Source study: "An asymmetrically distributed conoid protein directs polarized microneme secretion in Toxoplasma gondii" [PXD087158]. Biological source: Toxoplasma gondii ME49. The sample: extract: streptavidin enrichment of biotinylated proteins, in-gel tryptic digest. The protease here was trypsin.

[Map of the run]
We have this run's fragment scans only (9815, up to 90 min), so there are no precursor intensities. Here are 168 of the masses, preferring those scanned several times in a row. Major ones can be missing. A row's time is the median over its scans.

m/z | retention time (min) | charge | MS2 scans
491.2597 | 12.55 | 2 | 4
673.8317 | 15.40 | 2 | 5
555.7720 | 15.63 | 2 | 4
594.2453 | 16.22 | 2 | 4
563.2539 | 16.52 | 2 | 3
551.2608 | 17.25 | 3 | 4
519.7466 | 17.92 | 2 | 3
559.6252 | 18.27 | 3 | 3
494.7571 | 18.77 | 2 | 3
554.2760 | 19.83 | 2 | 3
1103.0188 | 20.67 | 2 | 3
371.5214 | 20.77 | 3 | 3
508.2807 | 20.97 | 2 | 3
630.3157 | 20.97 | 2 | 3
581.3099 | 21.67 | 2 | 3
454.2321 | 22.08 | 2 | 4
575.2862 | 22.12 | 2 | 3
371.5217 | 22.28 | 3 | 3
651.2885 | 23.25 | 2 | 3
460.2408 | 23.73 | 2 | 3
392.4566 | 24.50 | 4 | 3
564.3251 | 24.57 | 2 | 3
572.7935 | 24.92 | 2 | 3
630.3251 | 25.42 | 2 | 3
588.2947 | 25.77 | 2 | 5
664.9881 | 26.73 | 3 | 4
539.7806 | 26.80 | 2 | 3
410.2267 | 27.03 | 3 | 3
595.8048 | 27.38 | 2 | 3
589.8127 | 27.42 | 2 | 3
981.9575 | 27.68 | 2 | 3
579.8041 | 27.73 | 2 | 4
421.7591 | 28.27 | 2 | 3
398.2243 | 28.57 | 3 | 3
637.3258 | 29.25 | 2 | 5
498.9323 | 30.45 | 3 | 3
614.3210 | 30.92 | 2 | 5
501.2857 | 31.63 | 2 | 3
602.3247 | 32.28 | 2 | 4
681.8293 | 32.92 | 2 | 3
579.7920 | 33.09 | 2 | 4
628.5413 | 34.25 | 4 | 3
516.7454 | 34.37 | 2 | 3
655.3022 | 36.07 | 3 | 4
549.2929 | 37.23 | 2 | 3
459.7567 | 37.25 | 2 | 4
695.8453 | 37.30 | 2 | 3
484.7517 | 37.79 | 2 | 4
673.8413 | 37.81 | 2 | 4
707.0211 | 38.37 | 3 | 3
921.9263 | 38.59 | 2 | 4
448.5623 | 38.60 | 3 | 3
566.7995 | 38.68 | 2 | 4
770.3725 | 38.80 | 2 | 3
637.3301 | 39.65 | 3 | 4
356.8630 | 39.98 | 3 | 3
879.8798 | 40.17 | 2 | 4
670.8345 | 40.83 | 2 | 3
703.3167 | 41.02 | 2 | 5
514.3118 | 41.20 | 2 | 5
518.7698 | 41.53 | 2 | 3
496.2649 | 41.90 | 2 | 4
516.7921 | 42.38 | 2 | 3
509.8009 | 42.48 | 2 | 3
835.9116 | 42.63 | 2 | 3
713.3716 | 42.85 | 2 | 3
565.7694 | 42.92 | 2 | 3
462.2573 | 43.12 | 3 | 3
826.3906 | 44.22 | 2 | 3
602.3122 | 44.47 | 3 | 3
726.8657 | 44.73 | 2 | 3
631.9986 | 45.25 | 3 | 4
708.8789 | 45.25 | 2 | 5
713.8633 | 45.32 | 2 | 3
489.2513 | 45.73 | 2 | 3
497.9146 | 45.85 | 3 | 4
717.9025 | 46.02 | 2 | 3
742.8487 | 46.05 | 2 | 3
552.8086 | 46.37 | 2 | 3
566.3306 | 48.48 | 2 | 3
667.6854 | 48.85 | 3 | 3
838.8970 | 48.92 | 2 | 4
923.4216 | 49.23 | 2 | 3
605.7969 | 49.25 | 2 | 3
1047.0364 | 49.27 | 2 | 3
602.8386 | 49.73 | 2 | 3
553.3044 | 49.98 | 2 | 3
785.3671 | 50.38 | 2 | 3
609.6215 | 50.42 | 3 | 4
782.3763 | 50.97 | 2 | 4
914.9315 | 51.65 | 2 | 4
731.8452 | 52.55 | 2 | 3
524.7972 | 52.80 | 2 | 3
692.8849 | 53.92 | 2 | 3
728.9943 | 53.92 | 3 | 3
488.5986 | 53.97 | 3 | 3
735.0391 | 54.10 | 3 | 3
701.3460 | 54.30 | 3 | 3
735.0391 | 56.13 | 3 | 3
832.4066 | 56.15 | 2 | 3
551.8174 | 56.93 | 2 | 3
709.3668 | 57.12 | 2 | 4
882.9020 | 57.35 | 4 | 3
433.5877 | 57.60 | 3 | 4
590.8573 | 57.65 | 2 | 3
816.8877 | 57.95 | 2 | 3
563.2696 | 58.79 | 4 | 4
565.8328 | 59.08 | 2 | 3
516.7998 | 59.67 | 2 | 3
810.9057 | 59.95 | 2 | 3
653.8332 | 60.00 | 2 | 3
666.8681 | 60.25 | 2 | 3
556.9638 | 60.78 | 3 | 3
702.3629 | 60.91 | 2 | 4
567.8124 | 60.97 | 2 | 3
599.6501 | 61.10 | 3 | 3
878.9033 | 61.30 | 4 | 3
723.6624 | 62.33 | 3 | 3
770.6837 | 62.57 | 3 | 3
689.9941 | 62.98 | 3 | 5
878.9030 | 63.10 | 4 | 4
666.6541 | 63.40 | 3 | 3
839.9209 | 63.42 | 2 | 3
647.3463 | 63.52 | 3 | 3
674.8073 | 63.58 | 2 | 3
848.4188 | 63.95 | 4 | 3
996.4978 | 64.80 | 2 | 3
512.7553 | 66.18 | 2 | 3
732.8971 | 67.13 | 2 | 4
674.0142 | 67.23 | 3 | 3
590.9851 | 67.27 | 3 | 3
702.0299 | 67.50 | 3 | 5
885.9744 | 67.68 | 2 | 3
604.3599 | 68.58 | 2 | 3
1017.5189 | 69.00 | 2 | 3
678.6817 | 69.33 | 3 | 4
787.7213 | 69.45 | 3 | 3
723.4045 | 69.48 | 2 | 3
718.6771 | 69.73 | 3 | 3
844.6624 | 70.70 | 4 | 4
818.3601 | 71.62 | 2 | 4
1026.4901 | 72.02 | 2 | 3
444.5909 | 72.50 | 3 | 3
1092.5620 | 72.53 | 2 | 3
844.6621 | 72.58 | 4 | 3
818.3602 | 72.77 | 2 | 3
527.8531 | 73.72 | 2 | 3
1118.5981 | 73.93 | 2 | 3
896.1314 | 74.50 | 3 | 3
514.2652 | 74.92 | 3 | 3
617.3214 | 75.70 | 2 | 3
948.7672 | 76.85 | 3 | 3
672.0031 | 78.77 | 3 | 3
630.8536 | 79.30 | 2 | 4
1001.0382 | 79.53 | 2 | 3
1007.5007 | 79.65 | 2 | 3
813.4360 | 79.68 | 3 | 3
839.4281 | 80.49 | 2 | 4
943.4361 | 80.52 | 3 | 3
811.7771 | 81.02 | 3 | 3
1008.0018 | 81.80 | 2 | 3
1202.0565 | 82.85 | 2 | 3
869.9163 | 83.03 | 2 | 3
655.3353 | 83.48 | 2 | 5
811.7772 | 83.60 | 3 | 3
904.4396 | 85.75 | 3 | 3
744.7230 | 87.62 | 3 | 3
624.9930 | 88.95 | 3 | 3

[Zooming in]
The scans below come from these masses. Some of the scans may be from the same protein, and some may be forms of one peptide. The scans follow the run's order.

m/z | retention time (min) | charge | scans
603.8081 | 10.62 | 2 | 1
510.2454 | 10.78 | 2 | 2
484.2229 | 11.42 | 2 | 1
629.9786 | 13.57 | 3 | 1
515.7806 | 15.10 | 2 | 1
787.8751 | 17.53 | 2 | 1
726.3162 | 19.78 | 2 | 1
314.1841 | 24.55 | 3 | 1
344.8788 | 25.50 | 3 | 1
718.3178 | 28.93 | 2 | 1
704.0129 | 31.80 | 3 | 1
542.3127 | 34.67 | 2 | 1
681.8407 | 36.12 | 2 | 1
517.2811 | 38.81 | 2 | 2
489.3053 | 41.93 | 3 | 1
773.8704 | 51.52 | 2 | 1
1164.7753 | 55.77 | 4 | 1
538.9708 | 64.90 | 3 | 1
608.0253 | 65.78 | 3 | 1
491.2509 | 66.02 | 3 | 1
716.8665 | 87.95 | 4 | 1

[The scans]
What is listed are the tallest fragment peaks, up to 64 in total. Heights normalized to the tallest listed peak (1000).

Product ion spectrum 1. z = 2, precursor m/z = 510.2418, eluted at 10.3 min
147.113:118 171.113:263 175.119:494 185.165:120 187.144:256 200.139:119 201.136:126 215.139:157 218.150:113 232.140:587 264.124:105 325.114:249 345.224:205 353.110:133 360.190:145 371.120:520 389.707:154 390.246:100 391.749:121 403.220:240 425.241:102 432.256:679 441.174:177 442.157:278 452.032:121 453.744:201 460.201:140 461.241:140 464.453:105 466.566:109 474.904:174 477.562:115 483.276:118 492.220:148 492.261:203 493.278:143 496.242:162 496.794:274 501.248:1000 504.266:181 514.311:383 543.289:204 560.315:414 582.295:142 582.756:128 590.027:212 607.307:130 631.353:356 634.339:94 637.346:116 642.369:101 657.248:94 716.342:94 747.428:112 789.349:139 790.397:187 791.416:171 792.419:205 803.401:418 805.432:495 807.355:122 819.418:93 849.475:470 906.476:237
Likeliest peptide: ESGDAQSIGR - 0.99
Matched peaks: 175.119: y1 +R; 232.140: y2 +G; 345.224: y3 +I; 432.256: y4 +S; 560.315: y5 +Q; 631.353: y6 +A; 803.401: y8 +GD; 543.289: y5-NH3; 371.120: b4-H2O; 442.157: b5-H2O; 657.248: b7-H2O

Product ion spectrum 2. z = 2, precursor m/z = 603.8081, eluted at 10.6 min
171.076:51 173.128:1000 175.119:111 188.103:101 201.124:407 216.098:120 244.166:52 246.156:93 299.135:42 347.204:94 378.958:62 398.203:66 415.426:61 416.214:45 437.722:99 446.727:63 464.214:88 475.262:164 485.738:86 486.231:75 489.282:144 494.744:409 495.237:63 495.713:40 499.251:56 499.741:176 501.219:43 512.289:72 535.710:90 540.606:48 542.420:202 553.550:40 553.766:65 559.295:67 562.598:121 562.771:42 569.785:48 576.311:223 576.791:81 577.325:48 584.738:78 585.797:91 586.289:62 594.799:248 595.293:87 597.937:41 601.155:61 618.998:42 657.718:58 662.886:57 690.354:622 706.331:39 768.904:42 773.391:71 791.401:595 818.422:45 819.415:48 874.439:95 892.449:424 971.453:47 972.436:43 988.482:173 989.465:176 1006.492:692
Likeliest peptide: SLNTTNTQTAR - 0.99
Matched peaks: 175.119: y1 +R; 246.156: y2 +A; 347.204: y3 +T; 475.262: y4 +Q; 576.311: y5 +T; 690.354: y6 +N; 791.401: y7 +T; 892.449: y8 +T; 446.727: y8^2; 1006.492: y9 +N; 201.124: b2 +SL; 416.214: b4 +NT; 773.391: y7-H2O; 874.439: y8-H2O; 437.722: y8-H2O^2; 988.482: y9-H2O; 989.465: y9-NH3; 494.744: y9-H2O^2; 495.237: y9-NH3^2; 398.203: b4-H2O; 499.251: b5-H2O; 173.128: a2; 594.799: precursor-H2O^2; 595.293: precursor-NH3^2; 188.103: internal-NT-CO; 216.098: internal-NT

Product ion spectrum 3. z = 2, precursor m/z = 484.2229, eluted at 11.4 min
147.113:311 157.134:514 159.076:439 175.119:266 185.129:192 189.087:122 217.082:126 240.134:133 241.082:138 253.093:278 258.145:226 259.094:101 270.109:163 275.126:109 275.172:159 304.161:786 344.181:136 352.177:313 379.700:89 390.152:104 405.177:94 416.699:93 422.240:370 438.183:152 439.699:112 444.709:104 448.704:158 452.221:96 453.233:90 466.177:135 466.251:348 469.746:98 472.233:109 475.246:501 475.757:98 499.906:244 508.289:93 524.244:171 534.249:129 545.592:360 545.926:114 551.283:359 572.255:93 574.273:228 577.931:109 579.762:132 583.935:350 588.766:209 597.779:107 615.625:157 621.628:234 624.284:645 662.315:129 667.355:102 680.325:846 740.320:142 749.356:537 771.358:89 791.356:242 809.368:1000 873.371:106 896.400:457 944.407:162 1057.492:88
Likeliest peptide: ASEEEFQK - 0.99
Matched peaks: 147.113: y1 +K; 275.172: y2 +Q; 422.240: y3 +F; 551.283: y4 +E; 680.325: y5 +E; 809.368: y6 +E; 896.400: y7 +S; 448.704: y7^2; 159.076: b2 +AS; 258.145: y2-NH3; 662.315: y5-H2O; 791.356: y6-H2O; 439.699: y7-H2O^2; 270.109: b3-H2O; 405.177: internal-EFQ

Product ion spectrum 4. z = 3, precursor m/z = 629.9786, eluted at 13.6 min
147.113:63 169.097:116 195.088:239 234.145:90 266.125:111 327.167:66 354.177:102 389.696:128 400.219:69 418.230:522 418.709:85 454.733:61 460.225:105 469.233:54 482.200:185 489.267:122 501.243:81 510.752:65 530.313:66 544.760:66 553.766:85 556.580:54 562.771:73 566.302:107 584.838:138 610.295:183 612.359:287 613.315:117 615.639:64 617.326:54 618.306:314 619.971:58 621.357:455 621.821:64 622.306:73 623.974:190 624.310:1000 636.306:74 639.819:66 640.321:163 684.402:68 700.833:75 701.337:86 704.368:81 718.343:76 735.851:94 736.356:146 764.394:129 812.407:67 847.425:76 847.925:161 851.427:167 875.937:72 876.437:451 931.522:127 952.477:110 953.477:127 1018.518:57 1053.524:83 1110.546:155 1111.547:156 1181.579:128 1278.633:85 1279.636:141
Likeliest peptide: HGASEKPAGTTSFQAPSSK - 0.99
Matched peaks: 147.113: y1 +K; 234.145: y2 +S; 418.230: y4 +PS; 489.267: y5 +A; 617.326: y6 +Q; 764.394: y7 +F; 851.427: y8 +S; 952.477: y9 +T; 1053.524: y10 +T; 1110.546: y11 +G; 1181.579: y12 +A; 1278.633: y13 +P; 639.819: y13^2; 847.425: y17^2; 875.937: y18^2 +G; 195.088: b2 +HG; 266.125: b3 +A; 482.200: b5 +SE; 610.295: b6 +K; 354.177: b7^2 +P; 389.696: b8^2 +A; 562.771: b12^2; 636.306: b13^2 +F; 735.851: b15^2 +QA; 400.219: y4-H2O; 553.766: b12-H2O^2; 623.974: precursor-H2O^3; 169.097: internal-PA; 327.167: internal-PAGT; 736.356: b15^2 iso1; 953.477: y9 iso1; 1111.547: y11 iso1

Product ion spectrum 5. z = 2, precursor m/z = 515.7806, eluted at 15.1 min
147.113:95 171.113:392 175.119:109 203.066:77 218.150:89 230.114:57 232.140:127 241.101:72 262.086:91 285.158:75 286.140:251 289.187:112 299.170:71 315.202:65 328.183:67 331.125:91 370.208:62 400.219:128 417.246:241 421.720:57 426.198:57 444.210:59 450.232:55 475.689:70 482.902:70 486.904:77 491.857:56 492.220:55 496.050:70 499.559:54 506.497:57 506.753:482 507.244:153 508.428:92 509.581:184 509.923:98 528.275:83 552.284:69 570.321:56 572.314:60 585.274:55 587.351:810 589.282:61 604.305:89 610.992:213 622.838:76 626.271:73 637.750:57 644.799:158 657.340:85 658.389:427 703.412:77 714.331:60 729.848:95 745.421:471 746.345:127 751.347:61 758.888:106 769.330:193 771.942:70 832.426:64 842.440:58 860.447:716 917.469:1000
Likeliest peptide: LGDSAAVQAAK - 0.99
Matched peaks: 147.113: y1 +K; 218.150: y2 +A; 289.187: y3 +A; 417.246: y4 +Q; 587.351: y6 +AV; 658.389: y7 +A; 745.421: y8 +S; 860.447: y9 +D; 917.469: y10 +G; 171.113: b2 +LG; 286.140: b3 +D; 444.210: b5 +SA; 400.219: y4-NH3; 570.321: y6-NH3; 842.440: y9-H2O; 421.720: y9-H2O^2; 450.232: y10-H2O^2; 426.198: b5-H2O; 203.066: internal-DS; 230.114: internal-SAA; 299.170: internal-AVQ; 331.125: internal-GDSA; 370.208: internal-AAVQ

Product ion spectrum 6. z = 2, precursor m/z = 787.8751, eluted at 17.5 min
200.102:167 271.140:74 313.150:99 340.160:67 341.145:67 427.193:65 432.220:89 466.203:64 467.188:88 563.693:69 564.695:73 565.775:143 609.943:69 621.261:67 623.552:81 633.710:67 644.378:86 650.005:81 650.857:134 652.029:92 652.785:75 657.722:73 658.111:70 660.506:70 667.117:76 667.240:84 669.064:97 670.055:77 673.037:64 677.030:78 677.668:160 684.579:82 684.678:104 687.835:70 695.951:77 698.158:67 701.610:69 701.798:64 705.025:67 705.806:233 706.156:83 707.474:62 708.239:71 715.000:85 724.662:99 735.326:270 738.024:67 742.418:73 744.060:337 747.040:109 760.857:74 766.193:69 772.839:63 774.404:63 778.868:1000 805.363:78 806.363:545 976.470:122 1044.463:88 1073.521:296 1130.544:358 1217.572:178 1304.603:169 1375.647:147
Likeliest peptide: QAASSGPGLASSEGAER - 0.99
Matched peaks: 432.220: y4; 735.326: y7 +SSE; 806.363: y8 +A; 976.470: y10 +GL; 1073.521: y11 +P; 1130.544: y12 +G; 565.775: y12^2; 1217.572: y13 +S; 1304.603: y14 +S; 1375.647: y15 +A; 200.102: b2 +QA; 271.140: b3 +A; 340.160: b4-H2O; 341.145: b4-NH3; 427.193: b5-H2O; 778.868: precursor-H2O^2

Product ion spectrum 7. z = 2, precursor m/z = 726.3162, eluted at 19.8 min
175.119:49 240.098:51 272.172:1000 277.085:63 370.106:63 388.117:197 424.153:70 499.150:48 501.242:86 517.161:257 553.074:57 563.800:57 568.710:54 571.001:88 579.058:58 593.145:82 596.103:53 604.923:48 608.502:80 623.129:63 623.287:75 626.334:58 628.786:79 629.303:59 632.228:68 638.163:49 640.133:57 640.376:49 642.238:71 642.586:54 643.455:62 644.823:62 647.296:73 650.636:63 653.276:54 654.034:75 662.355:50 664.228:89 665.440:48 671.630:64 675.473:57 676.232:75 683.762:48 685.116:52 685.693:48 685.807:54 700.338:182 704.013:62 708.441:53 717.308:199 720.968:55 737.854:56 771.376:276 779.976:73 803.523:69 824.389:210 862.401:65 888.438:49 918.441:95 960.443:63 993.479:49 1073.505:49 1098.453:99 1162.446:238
Likeliest peptide: QEM[Oxidation]EFAAQGGDPR - 0.99
Matched peaks: 175.119: y1 +R; 272.172: y2 +P; 501.242: y5 +GGD; 629.303: y6 +Q; 700.338: y7 +A; 771.376: y8 +A; 918.441: y9 +F; 653.276: y12-H2O^2; 240.098: b2-H2O; 388.117: b3-NH3; 517.161: b4-NH3; 664.228: b5-NH3; 1162.446: b11-H2O; 717.308: precursor-H2O^2; 277.085: internal-EM[Oxidation]; 424.153: internal-M[Oxidation]EF

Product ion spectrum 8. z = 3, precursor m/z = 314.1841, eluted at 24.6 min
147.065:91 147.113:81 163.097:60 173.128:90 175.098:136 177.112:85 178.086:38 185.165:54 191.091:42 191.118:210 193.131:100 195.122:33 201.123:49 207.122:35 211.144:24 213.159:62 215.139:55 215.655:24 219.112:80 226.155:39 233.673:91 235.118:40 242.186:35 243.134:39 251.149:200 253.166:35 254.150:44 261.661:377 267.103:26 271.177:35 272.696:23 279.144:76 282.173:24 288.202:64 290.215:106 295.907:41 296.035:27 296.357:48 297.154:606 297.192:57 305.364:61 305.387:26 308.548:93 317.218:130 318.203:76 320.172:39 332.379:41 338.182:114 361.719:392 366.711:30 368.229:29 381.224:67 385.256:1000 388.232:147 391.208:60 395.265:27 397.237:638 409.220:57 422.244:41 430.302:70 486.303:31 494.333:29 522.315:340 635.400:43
Likeliest peptide: FASLHPLR - 0.99
Matched peaks: 288.202: y2 +LR; 385.256: y3 +P; 193.131: y3^2; 522.315: y4 +H; 261.661: y4^2; 635.400: y5 +L; 318.203: y5^2; 361.719: y6^2 +S; 397.237: y7^2 +A; 219.112: b2 +FA; 271.177: y2-NH3; 368.229: y3-NH3; 388.232: y7-H2O^2; 191.118: a2; 173.128: internal-SL-CO; 201.123: internal-SL; 207.122: internal-HP-CO; 211.144: internal-PL; 235.118: internal-HP; 251.149: internal-LH; 320.172: internal-SLH-H2O; 338.182: internal-SLH; 409.220: internal-ASLH

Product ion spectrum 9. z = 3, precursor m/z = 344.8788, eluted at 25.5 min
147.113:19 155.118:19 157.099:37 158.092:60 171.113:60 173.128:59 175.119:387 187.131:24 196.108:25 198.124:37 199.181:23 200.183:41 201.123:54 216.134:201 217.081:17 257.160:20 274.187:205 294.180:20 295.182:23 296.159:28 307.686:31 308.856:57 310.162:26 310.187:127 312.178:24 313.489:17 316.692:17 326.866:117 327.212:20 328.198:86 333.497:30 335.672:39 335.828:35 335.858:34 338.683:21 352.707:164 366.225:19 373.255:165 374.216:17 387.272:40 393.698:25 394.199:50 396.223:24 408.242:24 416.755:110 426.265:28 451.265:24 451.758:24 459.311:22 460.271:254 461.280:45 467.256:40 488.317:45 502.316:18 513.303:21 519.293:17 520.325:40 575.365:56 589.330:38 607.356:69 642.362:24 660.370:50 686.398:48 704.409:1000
Likeliest peptide: LSKPSFVVR - 0.99
Matched peaks: 175.119: y1 +R; 274.187: y2 +V; 373.255: y3 +V; 187.131: y3^2; 520.325: y4 +F; 607.356: y5 +S; 704.409: y6 +P; 352.707: y6^2; 416.755: y7^2 +K; 460.271: y8^2 +S; 201.123: b2 +LS; 513.303: b5 +KPS; 660.370: b6 +F; 158.092: y1-NH3; 502.316: y4-H2O; 686.398: y6-H2O; 408.242: y7-NH3^2; 451.265: y8-H2O^2; 451.758: y8-NH3^2; 642.362: b6-H2O; 173.128: a2; 198.124: internal-SK-H2O; 216.134: internal-SK

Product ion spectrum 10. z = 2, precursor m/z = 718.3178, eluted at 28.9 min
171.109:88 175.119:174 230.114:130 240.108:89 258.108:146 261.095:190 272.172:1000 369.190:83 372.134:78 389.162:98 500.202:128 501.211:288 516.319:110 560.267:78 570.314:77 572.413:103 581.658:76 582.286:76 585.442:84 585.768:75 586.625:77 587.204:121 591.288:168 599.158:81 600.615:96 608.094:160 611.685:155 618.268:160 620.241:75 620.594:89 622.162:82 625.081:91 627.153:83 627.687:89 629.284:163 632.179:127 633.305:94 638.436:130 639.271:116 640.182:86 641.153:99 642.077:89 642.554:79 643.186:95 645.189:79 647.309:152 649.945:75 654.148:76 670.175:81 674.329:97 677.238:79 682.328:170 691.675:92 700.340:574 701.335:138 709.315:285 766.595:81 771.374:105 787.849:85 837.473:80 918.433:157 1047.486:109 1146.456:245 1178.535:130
Against scan 7, the neutral mass is about 16.00 Da lighter. The peaks in common include scan 7's y1, y2, y7, y8 and y9.
Likeliest peptide: QEMEFAAQGGDPR - 0.99
Matched peaks: 175.119: y1 +R; 272.172: y2 +P; 700.340: y7; 771.374: y8 +A; 918.433: y9 +F; 1047.486: y10 +E; 1178.535: y11 +M; 258.108: b2 +QE; 369.190: y3-H2O; 682.328: y7-H2O; 1146.456: b11-H2O; 230.114: a2; 709.315: precursor-H2O^2

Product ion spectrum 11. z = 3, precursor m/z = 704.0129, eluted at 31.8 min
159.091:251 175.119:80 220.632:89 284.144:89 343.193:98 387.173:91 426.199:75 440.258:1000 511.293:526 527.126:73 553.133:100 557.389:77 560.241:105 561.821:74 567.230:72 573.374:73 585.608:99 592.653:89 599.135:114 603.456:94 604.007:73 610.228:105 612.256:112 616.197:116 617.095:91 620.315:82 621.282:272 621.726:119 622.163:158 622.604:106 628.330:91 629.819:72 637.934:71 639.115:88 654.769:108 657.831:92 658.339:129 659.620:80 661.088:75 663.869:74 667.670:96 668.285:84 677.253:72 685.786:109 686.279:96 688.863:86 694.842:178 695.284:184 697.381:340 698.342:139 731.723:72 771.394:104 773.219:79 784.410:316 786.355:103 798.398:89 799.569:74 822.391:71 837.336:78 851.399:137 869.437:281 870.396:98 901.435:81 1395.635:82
Likeliest peptide: VKSEPADAAPSDSASWAPPAR - 0.90
Matched peaks: 175.119: y1 +R; 440.258: y4 +PPA; 220.632: y4^2; 511.293: y5 +A; 697.381: y6 +W; 784.410: y7 +S; 798.398: b8; 869.437: b9 +A; 1395.635: b15-H2O; 698.342: precursor-NH3^3; 426.199: internal-PADAA; 159.091: imm. W

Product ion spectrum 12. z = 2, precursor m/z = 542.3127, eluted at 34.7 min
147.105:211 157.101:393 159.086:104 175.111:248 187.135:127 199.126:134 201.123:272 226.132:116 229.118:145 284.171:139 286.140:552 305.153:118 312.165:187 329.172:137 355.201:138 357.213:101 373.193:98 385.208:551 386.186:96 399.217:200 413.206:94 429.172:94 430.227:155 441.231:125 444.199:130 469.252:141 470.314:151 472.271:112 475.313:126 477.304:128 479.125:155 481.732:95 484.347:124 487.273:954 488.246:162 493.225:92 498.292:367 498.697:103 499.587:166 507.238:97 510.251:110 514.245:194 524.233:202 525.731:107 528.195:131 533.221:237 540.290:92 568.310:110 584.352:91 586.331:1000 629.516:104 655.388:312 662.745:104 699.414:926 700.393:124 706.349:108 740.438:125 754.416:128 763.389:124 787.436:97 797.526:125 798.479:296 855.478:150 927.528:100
Likeliest peptide: GVEVIVGTPGR - 0.90
Matched peaks: 586.331: y6; 699.414: y7 +I; 798.479: y8 +V; 927.528: y9 +E; 286.140: b3 +GVE; 385.208: b4 +V; 498.292: b5 +I; 312.165: y3-NH3; 469.252: y5-H2O; 357.213: a4

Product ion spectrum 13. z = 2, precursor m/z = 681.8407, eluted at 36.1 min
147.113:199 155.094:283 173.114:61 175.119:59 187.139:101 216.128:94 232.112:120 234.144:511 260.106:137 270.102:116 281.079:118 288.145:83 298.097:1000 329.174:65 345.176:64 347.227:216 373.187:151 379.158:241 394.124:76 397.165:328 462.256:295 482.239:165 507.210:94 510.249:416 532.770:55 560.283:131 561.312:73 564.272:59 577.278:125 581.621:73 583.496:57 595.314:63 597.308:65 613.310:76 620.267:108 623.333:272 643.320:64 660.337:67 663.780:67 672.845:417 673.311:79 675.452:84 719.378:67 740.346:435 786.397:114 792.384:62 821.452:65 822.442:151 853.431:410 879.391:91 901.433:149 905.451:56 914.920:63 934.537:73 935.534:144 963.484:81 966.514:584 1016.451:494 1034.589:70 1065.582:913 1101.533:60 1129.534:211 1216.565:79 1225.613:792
Likeliest peptide: HC[Carbamidomethyl]VIIYDDLSK - 0.99
Matched peaks: 147.113: y1 +K; 234.144: y2 +S; 347.227: y3 +L; 462.256: y4 +D; 577.278: y5 +D; 740.346: y6 +Y; 853.431: y7 +I; 966.514: y8 +I; 1065.582: y9 +V; 1225.613: y10 +C[Carbamidomethyl]; 613.310: y10^2; 298.097: b2 +HC[Carbamidomethyl]; 397.165: b3 +V; 510.249: b4 +I; 623.333: b5 +I; 786.397: b6 +Y; 1016.451: b8 +DD; 1129.534: b9 +L; 1216.565: b10 +S; 379.158: b3-H2O; 270.102: a2; 1101.533: a9; 232.112: internal-C[Carbamidomethyl]V-CO; 260.106: internal-C[Carbamidomethyl]V; 394.124: internal-YDD; 507.210: internal-IYDD

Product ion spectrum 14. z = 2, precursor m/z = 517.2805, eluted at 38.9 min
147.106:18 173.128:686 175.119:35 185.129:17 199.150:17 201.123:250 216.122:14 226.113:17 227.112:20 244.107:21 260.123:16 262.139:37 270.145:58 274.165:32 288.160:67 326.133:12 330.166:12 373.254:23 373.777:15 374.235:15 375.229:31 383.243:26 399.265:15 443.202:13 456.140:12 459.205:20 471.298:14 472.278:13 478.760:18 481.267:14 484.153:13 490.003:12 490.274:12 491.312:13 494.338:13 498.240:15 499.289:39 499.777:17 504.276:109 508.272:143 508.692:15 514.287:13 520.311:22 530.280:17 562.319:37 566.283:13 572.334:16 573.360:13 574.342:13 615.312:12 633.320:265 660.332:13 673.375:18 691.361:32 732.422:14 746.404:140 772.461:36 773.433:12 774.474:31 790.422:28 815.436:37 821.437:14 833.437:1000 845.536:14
Likeliest peptide: SISLEEISR - 0.99
Matched peaks: 175.119: y1 +R; 375.229: y3 +IS; 504.276: y4 +E; 633.320: y5 +E; 746.404: y6 +L; 833.437: y7 +S; 201.123: b2 +SI; 288.160: b3 +S; 530.280: b5 +LE; 615.312: y5-H2O; 815.436: y7-H2O; 270.145: b3-H2O; 173.128: a2; 508.272: precursor-H2O^2; 330.166: internal-SLE; 459.205: internal-SLEE

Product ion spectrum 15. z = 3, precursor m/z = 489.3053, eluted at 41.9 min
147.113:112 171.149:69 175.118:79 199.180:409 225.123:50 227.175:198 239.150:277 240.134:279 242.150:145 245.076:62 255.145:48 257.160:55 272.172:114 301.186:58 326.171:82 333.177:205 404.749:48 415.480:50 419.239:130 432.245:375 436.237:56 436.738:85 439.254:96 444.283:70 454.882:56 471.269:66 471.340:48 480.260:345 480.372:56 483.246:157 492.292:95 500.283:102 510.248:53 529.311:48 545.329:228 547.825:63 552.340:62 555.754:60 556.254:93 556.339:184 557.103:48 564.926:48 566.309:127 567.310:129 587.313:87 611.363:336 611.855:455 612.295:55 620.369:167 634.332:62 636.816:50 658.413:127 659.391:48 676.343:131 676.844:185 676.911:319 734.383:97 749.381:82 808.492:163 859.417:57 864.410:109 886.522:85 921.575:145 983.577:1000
Likeliest peptide: ILQKPVEIIVGEK - 0.99
Matched peaks: 147.113: y1 +K; 333.177: y3 +GE; 432.245: y4 +V; 545.329: y5 +I; 658.413: y6 +I; 886.522: y8 +VE; 983.577: y9 +P; 492.292: y9^2; 556.339: y10^2 +K; 620.369: y11^2 +Q; 676.911: y12^2 +L; 227.175: b2 +IL; 808.492: b7; 404.749: b7^2; 921.575: b8 +I; 547.825: y10-NH3^2; 611.363: y11-H2O^2; 611.855: y11-NH3^2; 199.180: a2; 242.150: internal-LQ; 257.160: internal-QK; 326.171: internal-PVE; 439.254: internal-PVEI; 552.340: internal-PVEII

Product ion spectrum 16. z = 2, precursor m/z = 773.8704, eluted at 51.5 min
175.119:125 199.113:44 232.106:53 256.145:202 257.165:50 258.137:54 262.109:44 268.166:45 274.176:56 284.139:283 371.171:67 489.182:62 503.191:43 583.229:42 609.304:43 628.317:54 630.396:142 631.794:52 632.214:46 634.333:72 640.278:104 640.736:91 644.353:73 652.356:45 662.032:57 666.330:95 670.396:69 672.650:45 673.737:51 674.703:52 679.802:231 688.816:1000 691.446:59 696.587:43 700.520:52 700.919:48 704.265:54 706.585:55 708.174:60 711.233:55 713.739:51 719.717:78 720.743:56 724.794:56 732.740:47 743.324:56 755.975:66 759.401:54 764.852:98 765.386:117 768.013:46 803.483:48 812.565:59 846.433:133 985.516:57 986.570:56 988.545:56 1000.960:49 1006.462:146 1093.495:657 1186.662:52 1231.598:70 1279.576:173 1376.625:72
Likeliest peptide: GLPWSC[Carbamidomethyl]SENEIVR - 0.99
Matched peaks: 175.119: y1 +R; 759.401: y6; 846.433: y7 +S; 1006.462: y8 +C[Carbamidomethyl]; 1093.495: y9 +S; 1279.576: y10 +W; 1376.625: y11 +P; 688.816: y11^2; 268.166: b3 +GLP; 256.145: internal-PW-CO; 284.139: internal-PW; 371.171: internal-PWS

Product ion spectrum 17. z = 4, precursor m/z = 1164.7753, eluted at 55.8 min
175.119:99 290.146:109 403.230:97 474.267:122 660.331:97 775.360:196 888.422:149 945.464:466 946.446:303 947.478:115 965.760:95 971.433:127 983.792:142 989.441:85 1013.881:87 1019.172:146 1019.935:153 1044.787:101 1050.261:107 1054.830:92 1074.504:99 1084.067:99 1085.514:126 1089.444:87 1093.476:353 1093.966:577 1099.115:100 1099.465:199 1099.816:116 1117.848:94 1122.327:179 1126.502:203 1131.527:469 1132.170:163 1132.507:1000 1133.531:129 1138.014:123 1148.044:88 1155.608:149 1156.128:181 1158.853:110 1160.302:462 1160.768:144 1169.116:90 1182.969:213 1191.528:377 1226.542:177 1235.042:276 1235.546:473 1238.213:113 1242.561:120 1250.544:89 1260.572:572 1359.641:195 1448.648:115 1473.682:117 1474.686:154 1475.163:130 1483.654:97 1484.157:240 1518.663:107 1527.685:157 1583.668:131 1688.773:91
Likeliest peptide: none found

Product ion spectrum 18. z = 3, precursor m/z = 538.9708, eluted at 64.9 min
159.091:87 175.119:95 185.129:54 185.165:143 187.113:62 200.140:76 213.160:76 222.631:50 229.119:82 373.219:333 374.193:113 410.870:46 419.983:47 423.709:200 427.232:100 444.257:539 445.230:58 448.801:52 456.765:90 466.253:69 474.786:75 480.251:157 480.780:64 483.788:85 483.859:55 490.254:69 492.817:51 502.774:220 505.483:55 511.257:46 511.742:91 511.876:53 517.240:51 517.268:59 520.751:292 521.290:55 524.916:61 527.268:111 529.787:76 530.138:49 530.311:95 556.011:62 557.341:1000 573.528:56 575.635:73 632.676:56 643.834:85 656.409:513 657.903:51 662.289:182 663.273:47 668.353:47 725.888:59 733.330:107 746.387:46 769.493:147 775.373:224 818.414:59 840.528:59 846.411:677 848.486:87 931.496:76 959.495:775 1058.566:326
Likeliest peptide: DFRDGAIALVIAPTR - 0.99
Matched peaks: 175.119: y1 +R; 373.219: y3 +PT; 187.113: y3^2; 444.257: y4 +A; 222.631: y4^2; 557.341: y5 +I; 656.409: y6 +V; 769.493: y7 +L; 840.528: y8 +A; 662.289: b6; 775.373: b7 +I; 846.411: b8 +A; 423.709: b8^2; 959.495: b9 +L; 480.251: b9^2; 1058.566: b10 +V; 529.787: b10^2; 427.232: y4-NH3; 818.414: a8; 931.496: a9; 185.129: internal-AI; 185.165: internal-LV-CO; 213.160: internal-LV

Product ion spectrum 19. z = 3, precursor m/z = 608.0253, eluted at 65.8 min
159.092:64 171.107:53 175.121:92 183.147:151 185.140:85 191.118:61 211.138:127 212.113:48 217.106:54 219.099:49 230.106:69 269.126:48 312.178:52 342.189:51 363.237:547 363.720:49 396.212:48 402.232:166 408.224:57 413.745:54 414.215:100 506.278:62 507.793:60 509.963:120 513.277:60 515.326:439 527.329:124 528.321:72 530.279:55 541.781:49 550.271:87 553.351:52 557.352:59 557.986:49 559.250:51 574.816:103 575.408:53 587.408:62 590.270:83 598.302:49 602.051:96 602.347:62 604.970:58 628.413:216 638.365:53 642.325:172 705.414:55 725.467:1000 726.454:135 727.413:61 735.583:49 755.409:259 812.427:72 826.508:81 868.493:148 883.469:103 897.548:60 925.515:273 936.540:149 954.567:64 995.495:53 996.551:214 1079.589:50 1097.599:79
Likeliest peptide: YLHVEIIGATPIIVQR - 0.99
Matched peaks: 175.121: y1 +R; 515.326: y4 +IVQ; 628.413: y5 +I; 725.467: y6 +P; 363.237: y6^2; 826.508: y7 +T; 897.548: y8 +A; 954.567: y9 +G; 414.215: b3 +YLH; 513.277: b4 +V; 642.325: b5 +E; 755.409: b6 +I; 868.493: b7 +I; 925.515: b8 +G; 996.551: b9 +A; 1097.599: b10 +T; 1079.589: b10-H2O; 727.413: a6; 602.347: precursor-NH3^3

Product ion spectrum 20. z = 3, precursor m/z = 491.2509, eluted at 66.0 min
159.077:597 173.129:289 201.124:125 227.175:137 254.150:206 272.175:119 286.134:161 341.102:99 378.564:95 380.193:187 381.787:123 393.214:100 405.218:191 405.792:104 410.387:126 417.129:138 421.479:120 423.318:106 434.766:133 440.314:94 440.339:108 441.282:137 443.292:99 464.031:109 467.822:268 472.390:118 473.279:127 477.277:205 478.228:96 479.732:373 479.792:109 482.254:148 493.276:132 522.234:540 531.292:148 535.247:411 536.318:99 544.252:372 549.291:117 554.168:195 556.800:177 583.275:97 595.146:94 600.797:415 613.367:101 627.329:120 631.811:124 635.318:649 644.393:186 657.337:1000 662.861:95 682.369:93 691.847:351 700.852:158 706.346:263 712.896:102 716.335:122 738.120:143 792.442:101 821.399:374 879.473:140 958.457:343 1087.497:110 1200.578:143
Likeliest peptide: ASLLEHWLSMER - 0.99
Matched peaks: 522.234: y4; 635.318: y5 +L; 821.399: y6 +W; 958.457: y7 +H; 479.732: y7^2; 1087.497: y8 +E; 544.252: y8^2; 1200.578: y9 +L; 600.797: y9^2; 657.337: y10^2 +L; 700.852: y11^2 +S; 159.077: b2 +AS; 535.247: y8-H2O^2; 691.847: y11-H2O^2; 254.150: b3-H2O; 173.129: internal-SL-CO; 201.124: internal-SL; 227.175: internal-LL; 380.193: internal-LEH; 493.276: internal-LLEH

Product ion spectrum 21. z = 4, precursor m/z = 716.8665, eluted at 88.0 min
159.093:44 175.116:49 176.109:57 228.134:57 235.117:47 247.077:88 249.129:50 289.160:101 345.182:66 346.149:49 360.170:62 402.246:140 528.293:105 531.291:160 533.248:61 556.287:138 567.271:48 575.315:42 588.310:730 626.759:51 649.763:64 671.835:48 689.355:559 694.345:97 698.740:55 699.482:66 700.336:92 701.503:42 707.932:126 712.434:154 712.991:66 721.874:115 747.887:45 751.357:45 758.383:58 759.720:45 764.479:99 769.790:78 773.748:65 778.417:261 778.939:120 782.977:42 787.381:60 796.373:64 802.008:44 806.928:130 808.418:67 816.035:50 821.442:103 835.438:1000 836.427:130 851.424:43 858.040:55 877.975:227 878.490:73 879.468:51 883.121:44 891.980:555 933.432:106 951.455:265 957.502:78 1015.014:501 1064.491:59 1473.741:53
Likeliest peptide: FASLHPLRVEEYLGGLMDFTGELNR - 0.99
Matched peaks: 289.160: y2 +NR; 402.246: y3 +L; 531.291: y4 +E; 588.310: y5 +G; 689.355: y6 +T; 345.182: y6^2; 836.427: y7 +F; 951.455: y8 +D; 556.287: b5; 721.874: b12^2; 778.417: b13^2 +L; 806.928: b14^2 +G; 835.438: b15^2 +G; 891.980: b16^2 +L; 957.502: b17^2 +M; 1015.014: b18^2 +D; 759.720: b20^3 +FT; 1064.491: y9-H2O; 528.293: a5; 228.134: internal-LN; 235.117: internal-HP

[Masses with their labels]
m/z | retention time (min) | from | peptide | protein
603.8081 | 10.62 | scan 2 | SLNTTNTQTAR | RNA helicase (S8GJH3)
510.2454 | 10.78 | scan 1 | ESGDAQSIGR | Crooked neck family 1 protein isoform 2, putative (S8EY47)
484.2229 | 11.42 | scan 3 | ASEEEFQK | RNA recognition motif-containing protein (S8EZK4)
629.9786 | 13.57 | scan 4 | HGASEKPAGTTSFQAPSSK | RNA helicase (S8GJH3)
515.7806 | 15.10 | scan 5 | LGDSAAVQAAK | RNA helicase (S8GJH3)
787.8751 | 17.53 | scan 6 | QAASSGPGLASSEGAER | RNA helicase (S8GJH3)
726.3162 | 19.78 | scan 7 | QEM[Oxidation]EFAAQGGDPR | RNA recognition motif-containing protein (S8EZK4)
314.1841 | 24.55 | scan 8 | FASLHPLR | Translin family protein (A0A125YK52)
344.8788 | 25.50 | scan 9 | LSKPSFVVR | RNA recognition motif-containing protein (S8EZK4)
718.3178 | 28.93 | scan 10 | QEMEFAAQGGDPR | RNA recognition motif-containing protein (S8EZK4)
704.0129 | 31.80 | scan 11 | VKSEPADAAPSDSASWAPPAR | RNA helicase (S8GJH3)
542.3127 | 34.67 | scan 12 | GVEVIVGTPGR | RNA helicase (S8GJH3)
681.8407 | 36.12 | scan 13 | HC[Carbamidomethyl]VIIYDDLSK | ATP synthase subunit alpha (A0A7J6K5K9)
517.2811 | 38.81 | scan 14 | SISLEEISR | RNA helicase (S8GJH3)
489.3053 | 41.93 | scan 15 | ILQKPVEIIVGEK | RNA helicase (S8GJH3)
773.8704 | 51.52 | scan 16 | GLPWSC[Carbamidomethyl]SENEIVR | RNA recognition motif-containing protein (S8EZK4)
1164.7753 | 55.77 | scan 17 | not assigned | -
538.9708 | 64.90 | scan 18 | DFRDGAIALVIAPTR | RNA helicase (S8GJH3)
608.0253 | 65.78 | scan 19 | YLHVEIIGATPIIVQR | RNA helicase (S8GJH3)
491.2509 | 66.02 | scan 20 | ASLLEHWLSMER | Crooked neck family 1 protein isoform 2, putative (S8EY47)
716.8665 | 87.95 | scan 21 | FASLHPLRVEEYLGGLMDFTGELNR | Translin family protein (A0A125YK52)

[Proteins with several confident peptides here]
- Scans 1 and 20: 2 peptides of Crooked neck family 1 protein isoform 2, putative (TGME49_269200, S8EY47). These scans cover residues 605-626 of its 686 residues.
- Scans 2, 4, 5, 6, 11, 12, 14, 15, 18 and 19: 10 peptides of RNA helicase (TGME49_221660, S8GJH3). These scans cover residues 363-381, 401-411, 642-650, 756-776, 1084-1098, 1138-1148, 1217-1229, 1525-1541, 1799-1814 and 1830-1840 of its 1850 residues.
- Scans 3, 7, 9, 10 and 16: 4 peptides of RNA recognition motif-containing protein (TGME49_236540, S8EZK4). These scans cover residues 47-55, 129-136, 170-182 and 492-504 of its 513 residues.
- Scans 8 and 21: 2 peptides of Translin family protein (TGME49_226720, A0A125YK52). These scans cover residues 157-181 of its 273 residues.